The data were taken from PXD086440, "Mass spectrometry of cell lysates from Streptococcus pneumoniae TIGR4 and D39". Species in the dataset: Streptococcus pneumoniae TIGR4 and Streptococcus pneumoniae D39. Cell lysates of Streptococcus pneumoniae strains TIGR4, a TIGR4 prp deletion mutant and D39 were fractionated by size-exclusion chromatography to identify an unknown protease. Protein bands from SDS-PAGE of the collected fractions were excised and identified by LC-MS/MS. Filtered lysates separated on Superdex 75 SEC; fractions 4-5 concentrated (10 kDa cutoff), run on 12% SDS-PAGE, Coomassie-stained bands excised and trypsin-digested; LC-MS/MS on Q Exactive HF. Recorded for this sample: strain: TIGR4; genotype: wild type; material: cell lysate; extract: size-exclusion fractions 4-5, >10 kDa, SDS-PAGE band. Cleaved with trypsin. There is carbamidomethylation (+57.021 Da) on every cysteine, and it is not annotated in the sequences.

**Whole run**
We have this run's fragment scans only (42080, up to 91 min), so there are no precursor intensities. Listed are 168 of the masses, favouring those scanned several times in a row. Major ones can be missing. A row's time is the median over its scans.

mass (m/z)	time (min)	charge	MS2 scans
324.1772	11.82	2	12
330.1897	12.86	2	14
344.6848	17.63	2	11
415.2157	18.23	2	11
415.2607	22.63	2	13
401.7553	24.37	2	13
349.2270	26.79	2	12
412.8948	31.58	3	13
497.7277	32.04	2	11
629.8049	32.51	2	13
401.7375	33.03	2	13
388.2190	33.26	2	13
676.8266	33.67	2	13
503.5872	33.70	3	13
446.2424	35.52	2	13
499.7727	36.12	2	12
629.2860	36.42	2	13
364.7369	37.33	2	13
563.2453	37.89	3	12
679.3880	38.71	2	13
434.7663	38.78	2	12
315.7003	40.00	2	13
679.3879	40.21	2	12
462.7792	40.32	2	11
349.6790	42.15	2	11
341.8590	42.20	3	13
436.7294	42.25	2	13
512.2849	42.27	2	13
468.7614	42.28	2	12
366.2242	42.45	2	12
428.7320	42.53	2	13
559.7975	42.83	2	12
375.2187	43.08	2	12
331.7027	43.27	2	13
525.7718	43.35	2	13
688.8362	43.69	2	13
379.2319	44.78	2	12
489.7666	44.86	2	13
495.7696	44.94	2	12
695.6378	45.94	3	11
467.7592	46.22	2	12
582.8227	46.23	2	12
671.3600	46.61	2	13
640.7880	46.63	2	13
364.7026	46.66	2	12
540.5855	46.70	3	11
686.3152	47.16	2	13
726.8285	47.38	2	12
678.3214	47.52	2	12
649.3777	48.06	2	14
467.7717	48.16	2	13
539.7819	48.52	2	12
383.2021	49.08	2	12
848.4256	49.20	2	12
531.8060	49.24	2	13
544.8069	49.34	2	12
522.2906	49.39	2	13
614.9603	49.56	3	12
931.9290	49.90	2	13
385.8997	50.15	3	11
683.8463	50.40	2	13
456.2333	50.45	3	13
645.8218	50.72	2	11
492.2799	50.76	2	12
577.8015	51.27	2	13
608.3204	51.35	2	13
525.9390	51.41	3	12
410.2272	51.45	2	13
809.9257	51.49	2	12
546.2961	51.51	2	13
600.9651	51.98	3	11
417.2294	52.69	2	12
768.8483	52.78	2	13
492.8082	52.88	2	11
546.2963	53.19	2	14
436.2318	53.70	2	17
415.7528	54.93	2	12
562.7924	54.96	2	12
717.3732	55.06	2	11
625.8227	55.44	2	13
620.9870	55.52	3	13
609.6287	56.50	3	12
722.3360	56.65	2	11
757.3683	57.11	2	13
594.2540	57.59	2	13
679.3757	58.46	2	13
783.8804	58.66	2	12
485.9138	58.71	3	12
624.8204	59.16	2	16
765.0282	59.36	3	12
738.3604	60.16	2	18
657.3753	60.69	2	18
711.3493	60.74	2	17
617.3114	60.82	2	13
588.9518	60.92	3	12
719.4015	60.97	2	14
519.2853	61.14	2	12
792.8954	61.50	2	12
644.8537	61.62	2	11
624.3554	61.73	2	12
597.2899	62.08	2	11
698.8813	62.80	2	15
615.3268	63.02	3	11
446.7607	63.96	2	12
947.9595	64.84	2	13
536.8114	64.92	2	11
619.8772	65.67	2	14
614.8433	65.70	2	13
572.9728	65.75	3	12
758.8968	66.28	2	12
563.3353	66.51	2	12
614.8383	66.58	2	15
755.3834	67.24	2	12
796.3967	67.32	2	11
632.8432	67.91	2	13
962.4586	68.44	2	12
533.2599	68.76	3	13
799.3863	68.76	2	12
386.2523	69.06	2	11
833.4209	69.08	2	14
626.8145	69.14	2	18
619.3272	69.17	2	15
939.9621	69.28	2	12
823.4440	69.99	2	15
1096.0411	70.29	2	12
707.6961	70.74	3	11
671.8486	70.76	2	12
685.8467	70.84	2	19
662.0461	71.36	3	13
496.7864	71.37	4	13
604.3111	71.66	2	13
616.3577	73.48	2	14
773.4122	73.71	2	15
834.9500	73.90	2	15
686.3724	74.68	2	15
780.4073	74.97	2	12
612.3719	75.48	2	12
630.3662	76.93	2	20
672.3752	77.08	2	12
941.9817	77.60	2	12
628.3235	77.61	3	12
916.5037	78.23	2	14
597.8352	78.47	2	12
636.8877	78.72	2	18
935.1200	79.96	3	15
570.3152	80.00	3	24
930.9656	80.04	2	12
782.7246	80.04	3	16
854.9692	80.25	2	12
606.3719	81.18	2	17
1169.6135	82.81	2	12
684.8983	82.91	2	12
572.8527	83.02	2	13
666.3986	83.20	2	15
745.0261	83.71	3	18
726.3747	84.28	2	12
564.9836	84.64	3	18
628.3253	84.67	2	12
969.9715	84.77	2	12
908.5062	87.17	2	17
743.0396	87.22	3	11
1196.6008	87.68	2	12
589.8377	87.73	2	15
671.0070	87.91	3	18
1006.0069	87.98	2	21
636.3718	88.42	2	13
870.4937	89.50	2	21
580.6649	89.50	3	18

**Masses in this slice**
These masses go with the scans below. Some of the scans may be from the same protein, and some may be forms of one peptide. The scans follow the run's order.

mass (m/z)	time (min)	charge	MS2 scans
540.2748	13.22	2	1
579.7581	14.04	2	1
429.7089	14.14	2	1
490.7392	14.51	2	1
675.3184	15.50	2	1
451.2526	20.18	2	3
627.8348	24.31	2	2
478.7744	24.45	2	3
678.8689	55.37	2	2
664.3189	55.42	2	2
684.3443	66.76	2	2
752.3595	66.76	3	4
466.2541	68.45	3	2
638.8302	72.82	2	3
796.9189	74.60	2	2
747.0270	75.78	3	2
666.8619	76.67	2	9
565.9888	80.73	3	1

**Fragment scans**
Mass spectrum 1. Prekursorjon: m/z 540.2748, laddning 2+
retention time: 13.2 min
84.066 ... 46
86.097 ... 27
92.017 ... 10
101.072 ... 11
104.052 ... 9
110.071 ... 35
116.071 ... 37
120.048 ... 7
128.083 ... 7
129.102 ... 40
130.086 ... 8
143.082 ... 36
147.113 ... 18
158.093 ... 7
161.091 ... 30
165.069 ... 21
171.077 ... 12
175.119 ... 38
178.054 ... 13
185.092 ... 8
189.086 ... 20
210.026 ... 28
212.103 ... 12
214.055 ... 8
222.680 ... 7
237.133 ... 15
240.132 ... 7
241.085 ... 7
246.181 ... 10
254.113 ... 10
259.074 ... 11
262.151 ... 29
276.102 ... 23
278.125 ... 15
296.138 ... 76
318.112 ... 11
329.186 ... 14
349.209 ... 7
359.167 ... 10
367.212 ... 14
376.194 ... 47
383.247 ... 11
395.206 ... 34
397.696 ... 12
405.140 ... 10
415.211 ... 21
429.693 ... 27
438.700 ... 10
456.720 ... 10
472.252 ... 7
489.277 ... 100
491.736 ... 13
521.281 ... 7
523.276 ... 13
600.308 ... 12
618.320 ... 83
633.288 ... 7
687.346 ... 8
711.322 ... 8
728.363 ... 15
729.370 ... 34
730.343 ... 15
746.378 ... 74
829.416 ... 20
Assignments: no assignments
Peptide: no reliable match

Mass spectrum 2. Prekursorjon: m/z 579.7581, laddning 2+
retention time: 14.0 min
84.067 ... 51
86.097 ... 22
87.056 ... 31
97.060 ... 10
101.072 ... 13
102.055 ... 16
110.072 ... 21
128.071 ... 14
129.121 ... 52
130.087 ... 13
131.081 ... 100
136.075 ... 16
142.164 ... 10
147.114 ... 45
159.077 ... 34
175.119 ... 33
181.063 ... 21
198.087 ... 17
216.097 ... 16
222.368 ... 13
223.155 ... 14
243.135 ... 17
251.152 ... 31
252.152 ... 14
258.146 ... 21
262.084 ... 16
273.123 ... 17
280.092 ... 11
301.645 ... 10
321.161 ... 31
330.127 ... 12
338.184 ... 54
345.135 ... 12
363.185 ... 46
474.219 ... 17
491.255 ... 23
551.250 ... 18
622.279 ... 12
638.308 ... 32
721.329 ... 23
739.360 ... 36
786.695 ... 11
Assignments: 147.11 y1 +K | 363.19 y3 +SE | 491.26 y4 +Q | 638.31 y5 +F | 739.36 y6 +T | 159.08 b2 +SA | 273.12 b3 +N | 130.09 y1-NH3 | 258.15 y2-H2O | 474.22 y4-NH3 | 131.08 a2 | 87.06 N immonium | 101.07 Q immonium | 102.06 E immonium
Peptide: SANM[Oxidation]TFQSEK (0.99)
From: ABC transporter, ATP-binding protein (SPD_0998, A0A0H2ZQ80)

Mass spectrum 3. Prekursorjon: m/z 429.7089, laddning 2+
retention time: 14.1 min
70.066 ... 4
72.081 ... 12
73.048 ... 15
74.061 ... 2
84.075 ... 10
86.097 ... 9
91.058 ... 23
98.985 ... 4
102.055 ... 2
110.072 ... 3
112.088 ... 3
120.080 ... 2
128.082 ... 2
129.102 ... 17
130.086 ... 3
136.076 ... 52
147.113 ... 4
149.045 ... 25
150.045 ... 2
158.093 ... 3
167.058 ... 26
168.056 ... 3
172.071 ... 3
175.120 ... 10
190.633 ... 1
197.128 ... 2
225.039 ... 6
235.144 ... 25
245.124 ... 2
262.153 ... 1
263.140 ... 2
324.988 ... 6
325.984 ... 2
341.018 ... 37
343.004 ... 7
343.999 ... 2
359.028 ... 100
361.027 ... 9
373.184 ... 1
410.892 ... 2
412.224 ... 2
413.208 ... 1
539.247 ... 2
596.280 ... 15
Assignments: 175.12 y1 +R | 262.15 y2 +S | 596.28 y5 +GNY | 263.14 b2 +YV | 158.09 y1-NH3 | 235.14 a2 | 72.08 V immonium | 112.09 R-NH3 immonium | 136.08 Y immonium
Peptide: YVGNYSR (0.95)
From: ABC transporter, ATP-binding protein (SPD_0998, A0A0H2ZQ80)

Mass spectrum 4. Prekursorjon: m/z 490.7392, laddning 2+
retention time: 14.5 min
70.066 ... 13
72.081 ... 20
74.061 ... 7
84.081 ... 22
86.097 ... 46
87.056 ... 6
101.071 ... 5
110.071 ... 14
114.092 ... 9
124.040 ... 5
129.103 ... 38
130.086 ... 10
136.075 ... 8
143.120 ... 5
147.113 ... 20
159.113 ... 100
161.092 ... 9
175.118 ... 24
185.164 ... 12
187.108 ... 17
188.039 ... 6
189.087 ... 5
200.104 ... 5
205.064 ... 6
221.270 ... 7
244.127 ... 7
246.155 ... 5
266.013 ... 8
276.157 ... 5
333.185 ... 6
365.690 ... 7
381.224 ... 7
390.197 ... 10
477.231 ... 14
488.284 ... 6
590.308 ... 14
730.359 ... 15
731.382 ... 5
Assignments: 147.11 y1 +K | 276.16 y2 +E | 390.20 y4 +GG | 477.23 y5 +S | 590.31 y6 +L | 187.11 b2 +SV | 244.13 b3 +G | 129.10 y1-H2O | 130.09 y1-NH3 | 159.11 a2 | 205.06 internal GM[Oxidation] | 72.08 V immonium | 84.08 K-NH3 immonium | 86.10 L/I immonium
Peptide: SVGM[Oxidation]LSGGEK (0.99)
From: ABC transporter, ATP-binding protein (SPD_0998, A0A0H2ZQ80)

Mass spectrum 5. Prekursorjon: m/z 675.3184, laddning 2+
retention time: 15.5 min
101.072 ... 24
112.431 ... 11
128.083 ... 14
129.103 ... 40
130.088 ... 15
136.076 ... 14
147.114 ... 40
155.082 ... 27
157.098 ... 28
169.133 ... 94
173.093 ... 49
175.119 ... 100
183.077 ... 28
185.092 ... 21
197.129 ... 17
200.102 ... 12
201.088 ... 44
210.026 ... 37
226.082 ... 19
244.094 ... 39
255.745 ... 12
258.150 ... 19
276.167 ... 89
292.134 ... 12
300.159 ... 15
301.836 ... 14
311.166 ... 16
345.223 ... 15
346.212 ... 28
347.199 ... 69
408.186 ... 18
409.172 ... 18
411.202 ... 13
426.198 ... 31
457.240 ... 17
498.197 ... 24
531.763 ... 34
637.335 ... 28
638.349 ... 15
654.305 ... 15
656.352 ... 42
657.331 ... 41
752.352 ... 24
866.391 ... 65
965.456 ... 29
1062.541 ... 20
Assignments: 147.11 y1 +K | 346.21 y3 +AQ | 637.34 y5 +YQ | 752.35 y6 +D | 866.39 y7 +N | 965.46 y8 +V | 1062.54 y9 +P | 531.76 y9++ | 201.09 b2 +EA | 129.10 y1-H2O | 130.09 y1-NH3 | 457.24 y4-NH3 | 183.08 b2-H2O | 173.09 a2 | 426.20 internal PVND | 101.07 Q immonium | 136.08 Y immonium
Peptide: EASPVNDYQAQK (0.99)
From: ABC transporter, ATP-binding protein (SPD_0998, A0A0H2ZQ80)

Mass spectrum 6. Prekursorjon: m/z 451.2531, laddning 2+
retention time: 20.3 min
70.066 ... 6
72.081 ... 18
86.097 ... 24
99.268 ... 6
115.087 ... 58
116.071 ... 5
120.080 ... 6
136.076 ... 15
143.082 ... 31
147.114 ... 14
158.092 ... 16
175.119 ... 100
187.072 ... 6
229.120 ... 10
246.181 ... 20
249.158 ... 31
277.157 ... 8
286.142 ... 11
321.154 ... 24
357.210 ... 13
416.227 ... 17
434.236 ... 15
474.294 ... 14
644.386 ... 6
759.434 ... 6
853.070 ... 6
Assignments: 147.11 y1 +K | 246.18 y2 +V | 474.29 y4 +VE | 644.39 y6 +GI | 759.43 y7 +D | 143.08 b2 +AA | 357.21 y3-H2O | 115.09 a2 | 187.07 internal AD | 229.12 internal VE | 286.14 internal DGI | 72.08 V immonium | 86.10 L/I immonium
Peptide: AADGIVEVK (0.99)
From: Proline--tRNA ligase (proS, Q97SR1)

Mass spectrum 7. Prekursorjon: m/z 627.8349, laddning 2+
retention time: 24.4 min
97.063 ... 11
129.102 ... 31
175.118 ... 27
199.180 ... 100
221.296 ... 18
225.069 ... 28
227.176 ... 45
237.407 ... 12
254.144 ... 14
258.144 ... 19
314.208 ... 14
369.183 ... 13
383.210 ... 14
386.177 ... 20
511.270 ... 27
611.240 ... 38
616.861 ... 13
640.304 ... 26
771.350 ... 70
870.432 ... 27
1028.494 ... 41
Assignments: 175.12 y1 +R | 383.21 y3 +HA | 511.27 y4 +Q | 640.30 y5 +E | 771.35 y6 +M | 386.18 y6++ | 870.43 y7 +V | 1028.49 y9 +SA | 227.18 b2 +LL | 314.21 b3 +S | 199.18 a2 | 258.14 internal SAV
Peptide: LLSAVMEQHAR (0.99)
From: Proline--tRNA ligase (proS, Q97SR1)

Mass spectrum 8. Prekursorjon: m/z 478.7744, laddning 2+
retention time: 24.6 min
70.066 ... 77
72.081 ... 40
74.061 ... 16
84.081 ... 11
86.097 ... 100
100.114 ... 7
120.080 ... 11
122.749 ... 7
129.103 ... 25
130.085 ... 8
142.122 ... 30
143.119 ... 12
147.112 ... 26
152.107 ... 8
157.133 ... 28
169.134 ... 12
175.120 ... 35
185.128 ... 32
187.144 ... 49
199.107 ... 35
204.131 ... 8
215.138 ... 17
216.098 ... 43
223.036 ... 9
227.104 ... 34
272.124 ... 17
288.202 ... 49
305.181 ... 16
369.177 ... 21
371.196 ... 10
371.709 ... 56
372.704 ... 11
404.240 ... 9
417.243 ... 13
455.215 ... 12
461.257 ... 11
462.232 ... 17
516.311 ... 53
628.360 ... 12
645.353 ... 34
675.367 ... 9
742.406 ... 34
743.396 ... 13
Assignments: 175.12 y1 +R | 288.20 y2 +I | 417.24 y3 +E | 516.31 y4 +V | 645.35 y5 +E | 742.41 y6 +P | 371.71 y6++ | 215.14 b2 +LT | 187.14 a2 | 199.11 internal TP | 227.10 internal PE | 455.22 internal PEVE | 70.07 P immonium | 72.08 V immonium | 74.06 T immonium | 86.10 L/I immonium
Peptide: LTPEVEIR (0.99)
From: ABC transporter, ATP-binding protein (SPD_0998, A0A0H2ZQ80)

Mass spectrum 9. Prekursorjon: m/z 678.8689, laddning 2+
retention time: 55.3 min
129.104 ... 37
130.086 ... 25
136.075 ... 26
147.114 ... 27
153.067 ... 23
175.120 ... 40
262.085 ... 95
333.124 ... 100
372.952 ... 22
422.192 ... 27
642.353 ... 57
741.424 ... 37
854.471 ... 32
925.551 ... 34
Assignments: 147.11 y1 +K | 642.35 y7 | 741.42 y8 +V | 925.55 y10 +AI | 262.09 b2 +M[Oxidation]N | 333.12 b3 +A | 129.10 y1-H2O | 130.09 y1-NH3
Peptide: M[Oxidation]NAVAIVGPNGIGK (0.90)
From: ABC transporter, ATP-binding protein (SPD_0998, A0A0H2ZQ80)

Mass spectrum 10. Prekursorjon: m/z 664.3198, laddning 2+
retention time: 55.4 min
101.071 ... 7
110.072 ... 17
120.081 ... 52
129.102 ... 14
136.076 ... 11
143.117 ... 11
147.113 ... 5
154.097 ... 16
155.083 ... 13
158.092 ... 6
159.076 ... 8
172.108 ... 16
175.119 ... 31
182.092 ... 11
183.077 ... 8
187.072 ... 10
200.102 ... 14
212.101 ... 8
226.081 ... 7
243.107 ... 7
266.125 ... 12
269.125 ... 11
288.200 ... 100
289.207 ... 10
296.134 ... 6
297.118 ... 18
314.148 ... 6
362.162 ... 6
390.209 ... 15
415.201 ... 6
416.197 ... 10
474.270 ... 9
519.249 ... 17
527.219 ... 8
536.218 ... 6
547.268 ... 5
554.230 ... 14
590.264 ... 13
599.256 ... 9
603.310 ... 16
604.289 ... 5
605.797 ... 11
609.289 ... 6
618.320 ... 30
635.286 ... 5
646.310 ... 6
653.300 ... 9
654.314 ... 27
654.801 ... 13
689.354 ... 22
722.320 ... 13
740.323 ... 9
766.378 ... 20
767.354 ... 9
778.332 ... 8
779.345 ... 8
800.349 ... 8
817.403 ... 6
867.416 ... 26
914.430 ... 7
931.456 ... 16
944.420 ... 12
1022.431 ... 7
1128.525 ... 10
Assignments: 175.12 y1 +R | 288.20 y2 +I | 474.27 y4 +AD | 603.31 y5 +E | 766.38 y6 +Y | 867.42 y7 +T | 1128.53 y10 +GGF | 200.10 b2 +QA | 314.15 b4 +GG | 158.09 y1-NH3 | 182.09 b2-H2O | 183.08 b2-NH3 | 296.13 b4-H2O | 297.12 b4-NH3 | 1022.43 b10-H2O | 101.07 a1 | 172.11 a2 | 159.08 internal AD-CO | 187.07 internal AD | 120.08 F immonium | 136.08 Y immonium
Peptide: QAGGFTYEADIR (0.99)
From: ABC transporter, ATP-binding protein (SPD_0998, A0A0H2ZQ80)
Probable co-eluting peptide: HQSSNVSFGINQAVETNR, charge 3, m/z 663.32; its peaks: 266.13 b2 | 390.21 y3 | 519.25 y4 | 554.23 b5 | 618.32 y5 | 653.30 b6 | 689.35 y6 | 931.46 y8 | 944.42 b9

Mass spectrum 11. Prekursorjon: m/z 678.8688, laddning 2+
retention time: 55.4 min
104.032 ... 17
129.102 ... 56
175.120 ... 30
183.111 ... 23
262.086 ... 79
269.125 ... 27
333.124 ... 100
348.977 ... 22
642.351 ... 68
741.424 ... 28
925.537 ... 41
Same precursor as scan 9 and at about the same time. Recurring here: that scan's b2, b3, y7, y8 and y10.
Assignments: 642.35 y7 | 741.42 y8 +V | 925.54 y10 +AI | 262.09 b2 +M[Oxidation]N | 333.12 b3 +A | 129.10 y1-H2O | 269.13 b3-CH4SO
Peptide: M[Oxidation]NAVAIVGPNGIGK (0.90)
From: ABC transporter, ATP-binding protein (SPD_0998, A0A0H2ZQ80)

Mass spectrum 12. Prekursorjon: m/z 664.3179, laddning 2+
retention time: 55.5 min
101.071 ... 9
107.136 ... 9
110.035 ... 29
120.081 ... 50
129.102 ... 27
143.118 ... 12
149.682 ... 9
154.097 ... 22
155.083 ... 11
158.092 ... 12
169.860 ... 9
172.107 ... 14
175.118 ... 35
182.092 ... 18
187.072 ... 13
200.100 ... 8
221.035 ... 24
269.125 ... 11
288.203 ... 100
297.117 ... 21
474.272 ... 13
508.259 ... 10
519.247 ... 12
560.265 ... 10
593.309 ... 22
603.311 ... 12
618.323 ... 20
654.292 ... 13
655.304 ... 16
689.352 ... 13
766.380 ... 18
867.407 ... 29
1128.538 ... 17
Same precursor as scan 10 and at about the same time. Shared peaks include that scan's b2, y1, y2, y4, y5, y6, y7 and y10.
Assignments: 175.12 y1 +R | 288.20 y2 +I | 474.27 y4 +AD | 603.31 y5 +E | 766.38 y6 +Y | 867.41 y7 +T | 1128.54 y10 +GGF | 200.10 b2 +QA | 158.09 y1-NH3 | 182.09 b2-H2O | 297.12 b4-NH3 | 101.07 a1 | 172.11 a2 | 655.30 p-H2O++ | 187.07 internal AD | 120.08 F immonium
Peptide: QAGGFTYEADIR (0.99)
From: ABC transporter, ATP-binding protein (SPD_0998, A0A0H2ZQ80)

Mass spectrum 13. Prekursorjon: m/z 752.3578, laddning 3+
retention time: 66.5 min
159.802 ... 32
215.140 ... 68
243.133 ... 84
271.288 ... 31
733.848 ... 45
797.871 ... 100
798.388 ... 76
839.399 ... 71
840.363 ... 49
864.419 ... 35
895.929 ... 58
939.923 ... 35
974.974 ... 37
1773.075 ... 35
Assignments: 733.85 y12++ | 797.87 y14++ +GA | 243.13 b2 +LE | 215.14 a2
Peptide: LEASLM[Oxidation]GAGYEVLTDDRNER (0.60) or another sequence or form (0.40)
From: Proline--tRNA ligase (proS, Q97SR1), if the peptide is right

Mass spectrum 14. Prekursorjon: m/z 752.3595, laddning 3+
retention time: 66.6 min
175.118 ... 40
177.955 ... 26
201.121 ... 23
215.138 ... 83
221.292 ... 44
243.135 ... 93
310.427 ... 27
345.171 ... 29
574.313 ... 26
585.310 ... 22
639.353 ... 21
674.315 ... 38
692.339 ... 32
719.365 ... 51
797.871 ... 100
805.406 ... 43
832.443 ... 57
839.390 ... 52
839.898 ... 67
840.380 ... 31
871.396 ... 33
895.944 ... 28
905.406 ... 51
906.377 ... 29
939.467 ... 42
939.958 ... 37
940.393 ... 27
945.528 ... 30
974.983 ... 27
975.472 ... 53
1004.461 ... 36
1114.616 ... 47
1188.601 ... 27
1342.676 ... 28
Assignments: 175.12 y1 +R | 574.31 y4 +RNE | 345.17 y5++ +D | 905.41 y7 +TD | 797.87 y14++ | 871.40 y15++ +M[Oxidation] | 243.14 b2 +LE | 215.14 a2
Peptide: LEASLM[Oxidation]GAGYEVLTDDRNER (0.90)
From: Proline--tRNA ligase (proS, Q97SR1)

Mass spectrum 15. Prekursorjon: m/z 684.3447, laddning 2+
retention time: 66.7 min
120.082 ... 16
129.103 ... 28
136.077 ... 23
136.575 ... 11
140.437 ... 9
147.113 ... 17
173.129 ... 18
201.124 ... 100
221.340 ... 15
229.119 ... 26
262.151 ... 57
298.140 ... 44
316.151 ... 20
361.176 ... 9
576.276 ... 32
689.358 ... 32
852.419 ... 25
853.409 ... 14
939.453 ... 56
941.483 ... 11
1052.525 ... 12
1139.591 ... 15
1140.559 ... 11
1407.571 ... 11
Assignments: 262.15 y2 +SR | 576.28 y5 +AQD | 689.36 y6 +L | 852.42 y7 +Y | 939.45 y8 +S | 1052.53 y9 +L | 1139.59 y10 +S | 229.12 b2 +DI | 316.15 b3 +S | 298.14 b3-H2O | 201.12 a2 | 136.08 Y immonium
Peptide: DISLSYLAQDSR (0.99)
From: ABC transporter, ATP-binding protein (SPD_0998, A0A0H2ZQ80)

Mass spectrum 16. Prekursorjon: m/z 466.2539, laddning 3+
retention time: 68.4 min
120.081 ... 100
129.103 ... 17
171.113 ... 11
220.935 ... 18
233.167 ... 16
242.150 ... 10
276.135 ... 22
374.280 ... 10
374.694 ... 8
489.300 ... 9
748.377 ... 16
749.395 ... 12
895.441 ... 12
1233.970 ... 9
Assignments: 374.28 y3 +VKK | 489.30 y4 +D | 748.38 y7 +SGD | 374.69 y7++ | 895.44 y8 +F | 171.11 b2 +LG | 242.15 b3 +A | 129.10 y1-H2O | 276.14 internal GAF | 120.08 F immonium
Peptide: LGAFLFSGDDVKK (0.99)
From: ABC transporter, ATP-binding protein (SPD_0998, A0A0H2ZQ80)

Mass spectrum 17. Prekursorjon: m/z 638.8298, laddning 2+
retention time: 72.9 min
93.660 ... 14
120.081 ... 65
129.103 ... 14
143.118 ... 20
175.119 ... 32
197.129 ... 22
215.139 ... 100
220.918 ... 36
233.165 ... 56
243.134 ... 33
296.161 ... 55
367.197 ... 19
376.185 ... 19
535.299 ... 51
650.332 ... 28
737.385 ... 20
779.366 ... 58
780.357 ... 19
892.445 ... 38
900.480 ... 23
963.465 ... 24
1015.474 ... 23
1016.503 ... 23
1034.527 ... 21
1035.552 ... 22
Assignments: 175.12 y1 +R | 535.30 y4 +FVN | 650.33 y5 +D | 779.37 y6 +E | 892.45 y7 +L | 1034.53 y9 +AA | 243.13 b2 +EI | 1016.50 y9-H2O | 296.16 b3-H2O | 367.20 b4-H2O | 215.14 a2 | 120.08 F immonium
Peptide: EIAALEDFVNR (0.99)
From: ABC transporter, ATP-binding protein (SPD_0998, A0A0H2ZQ80)

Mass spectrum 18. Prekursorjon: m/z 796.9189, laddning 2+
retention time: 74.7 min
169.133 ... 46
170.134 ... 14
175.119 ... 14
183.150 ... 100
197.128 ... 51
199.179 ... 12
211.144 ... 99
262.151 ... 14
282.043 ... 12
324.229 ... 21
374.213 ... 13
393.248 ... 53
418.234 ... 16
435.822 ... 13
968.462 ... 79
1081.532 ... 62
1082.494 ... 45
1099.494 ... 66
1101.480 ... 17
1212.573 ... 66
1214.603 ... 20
Assignments: 175.12 y1 +R | 262.15 y2 +S | 418.23 y4 +GV | 968.46 y9 | 1099.49 y10 +M | 1212.57 y11 +I | 1082.49 y10-NH3 | 1214.60 b12-H2O | 324.23 internal PII
Peptide: AVPIIMGCYGIGVSR (0.90)
From: Proline--tRNA ligase (proS, Q97SR1)

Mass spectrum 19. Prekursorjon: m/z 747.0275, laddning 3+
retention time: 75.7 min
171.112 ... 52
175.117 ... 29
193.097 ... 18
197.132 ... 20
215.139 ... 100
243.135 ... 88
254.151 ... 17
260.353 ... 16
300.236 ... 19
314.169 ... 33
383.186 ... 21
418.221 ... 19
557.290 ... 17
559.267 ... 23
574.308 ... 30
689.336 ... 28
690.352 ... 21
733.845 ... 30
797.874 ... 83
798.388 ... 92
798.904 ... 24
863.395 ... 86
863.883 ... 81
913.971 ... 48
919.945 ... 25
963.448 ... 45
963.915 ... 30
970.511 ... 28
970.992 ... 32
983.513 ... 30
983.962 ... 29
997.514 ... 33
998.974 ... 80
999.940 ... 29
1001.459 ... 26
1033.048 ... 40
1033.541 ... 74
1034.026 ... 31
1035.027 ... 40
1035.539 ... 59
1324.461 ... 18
Compared with scan 14, this peptide measures about 16.00 Da lighter. Recurring here: scan 14's b2, y1, y4 and y14++. Shifted by that mass, divided by the ion's charge: that scan's y15++ to 863.40.
Assignments: 175.12 y1 +R | 574.31 y4 +RNE | 689.34 y5 +D | 733.85 y12++ | 797.87 y14++ +GA | 863.40 y15++ +M | 919.95 y16++ +L | 963.45 y17++ +S | 998.97 y18++ +A | 243.14 b2 +LE | 314.17 b3 +A | 1001.46 y8-NH3 | 383.19 b4-H2O | 215.14 a2
Peptide: LEASLMGAGYEVLTDDRNER (0.90)
From: Proline--tRNA ligase (proS, Q97SR1)

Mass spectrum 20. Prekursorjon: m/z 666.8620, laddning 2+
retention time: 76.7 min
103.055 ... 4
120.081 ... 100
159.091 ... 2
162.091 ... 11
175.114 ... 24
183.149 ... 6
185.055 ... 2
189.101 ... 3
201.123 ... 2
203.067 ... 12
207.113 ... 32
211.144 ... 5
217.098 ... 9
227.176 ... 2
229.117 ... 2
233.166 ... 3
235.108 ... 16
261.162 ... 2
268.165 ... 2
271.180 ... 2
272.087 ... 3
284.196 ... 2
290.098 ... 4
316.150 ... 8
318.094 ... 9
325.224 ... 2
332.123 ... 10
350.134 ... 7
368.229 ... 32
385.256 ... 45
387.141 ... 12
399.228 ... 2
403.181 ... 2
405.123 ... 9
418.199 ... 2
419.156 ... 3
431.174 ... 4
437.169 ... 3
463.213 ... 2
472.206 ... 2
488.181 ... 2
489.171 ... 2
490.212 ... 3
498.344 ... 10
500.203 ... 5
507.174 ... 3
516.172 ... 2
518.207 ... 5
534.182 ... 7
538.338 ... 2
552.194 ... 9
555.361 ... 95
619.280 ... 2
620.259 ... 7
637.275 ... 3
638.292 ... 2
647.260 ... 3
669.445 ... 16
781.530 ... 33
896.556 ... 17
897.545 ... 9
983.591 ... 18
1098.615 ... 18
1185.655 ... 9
Assignments: 385.26 y3 +PIR | 498.34 y4 +L | 555.36 y5 +G | 781.53 y7 +LI | 896.56 y8 +D | 983.59 y9 +S | 1098.62 y10 +D | 1185.66 y11 +S | 235.11 b2 +FS | 350.13 b3 +D | 437.17 b4 +S | 552.19 b5 +D | 271.18 y2-NH3 | 368.23 y3-NH3 | 538.34 y5-NH3 | 217.10 b2-H2O | 332.12 b3-H2O | 419.16 b4-H2O | 534.18 b5-H2O | 207.11 a2 | 183.15 internal LP-CO | 185.06 internal SD-H2O | 201.12 internal DL-CO | 203.07 internal SD | 211.14 internal LP | 227.18 internal LI | 229.12 internal DL | 268.17 internal GLP | 272.09 internal SDS-H2O | 284.20 internal LIG | 290.10 internal SDS | 316.15 internal SDL | 318.09 internal DSD | 405.12 internal SDSD | 120.08 F immonium
Peptide: FSDSDLIGLPIR (0.99)
From: Proline--tRNA ligase (proS, Q97SR1)

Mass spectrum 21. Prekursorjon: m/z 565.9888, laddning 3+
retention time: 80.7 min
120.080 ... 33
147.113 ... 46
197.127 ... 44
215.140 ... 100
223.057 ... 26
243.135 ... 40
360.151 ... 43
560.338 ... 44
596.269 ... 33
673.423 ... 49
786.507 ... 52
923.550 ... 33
Assignments: 147.11 y1 +K | 560.34 y5 | 673.42 y6 +I | 786.51 y7 +L | 243.14 b2 +EL | 215.14 a2 | 120.08 F immonium
Peptide: ELAPFDVHLITVNVK as its M+1 isotope (0.90)
From: Proline--tRNA ligase (proS, Q97SR1)

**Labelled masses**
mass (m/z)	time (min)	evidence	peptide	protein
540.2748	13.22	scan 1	unlabelled	-
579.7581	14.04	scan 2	SANM[Oxidation]TFQSEK	ABC transporter, ATP-binding protein (A0A0H2ZQ80)
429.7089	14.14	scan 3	YVGNYSR	ABC transporter, ATP-binding protein (A0A0H2ZQ80)
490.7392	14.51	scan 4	SVGM[Oxidation]LSGGEK	ABC transporter, ATP-binding protein (A0A0H2ZQ80)
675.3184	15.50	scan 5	EASPVNDYQAQK	ABC transporter, ATP-binding protein (A0A0H2ZQ80)
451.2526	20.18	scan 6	AADGIVEVK	proS
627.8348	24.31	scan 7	LLSAVMEQHAR	proS
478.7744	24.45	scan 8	LTPEVEIR	ABC transporter, ATP-binding protein (A0A0H2ZQ80)
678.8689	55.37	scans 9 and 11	M[Oxidation]NAVAIVGPNGIGK	ABC transporter, ATP-binding protein (A0A0H2ZQ80)
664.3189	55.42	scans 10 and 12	QAGGFTYEADIR	ABC transporter, ATP-binding protein (A0A0H2ZQ80)
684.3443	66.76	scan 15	DISLSYLAQDSR	ABC transporter, ATP-binding protein (A0A0H2ZQ80)
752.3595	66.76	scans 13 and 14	LEASLM[Oxidation]GAGYEVLTDDRNER	proS
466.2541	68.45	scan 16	LGAFLFSGDDVKK	ABC transporter, ATP-binding protein (A0A0H2ZQ80)
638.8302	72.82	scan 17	EIAALEDFVNR	ABC transporter, ATP-binding protein (A0A0H2ZQ80)
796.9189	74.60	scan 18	AVPIIMGCYGIGVSR	proS
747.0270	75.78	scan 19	LEASLMGAGYEVLTDDRNER	proS
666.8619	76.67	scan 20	FSDSDLIGLPIR	proS
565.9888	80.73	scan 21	ELAPFDVHLITVNVK as its M+1 isotope	proS

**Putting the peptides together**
- Scans 2, 3, 4, 5, 8, 9, 10, 11, 12, 15, 16 and 17: 10 peptides of ABC transporter, ATP-binding protein (SPD_0998, A0A0H2ZQ80). These scans cover residues 65-76, 132-143, 240-246, 268-278, 311-320, 352-365, 417-424, 427-449 and 551-562 of its 633 residues.
- Scans 6, 7, 14, 18, 19, 20 and 21: 6 peptides of Proline--tRNA ligase (proS, Q97SR1). These scans cover residues 470-495, 517-531, 542-561, 566-577 and 584-592 of its 617 residues. Scan 13 may belong here too.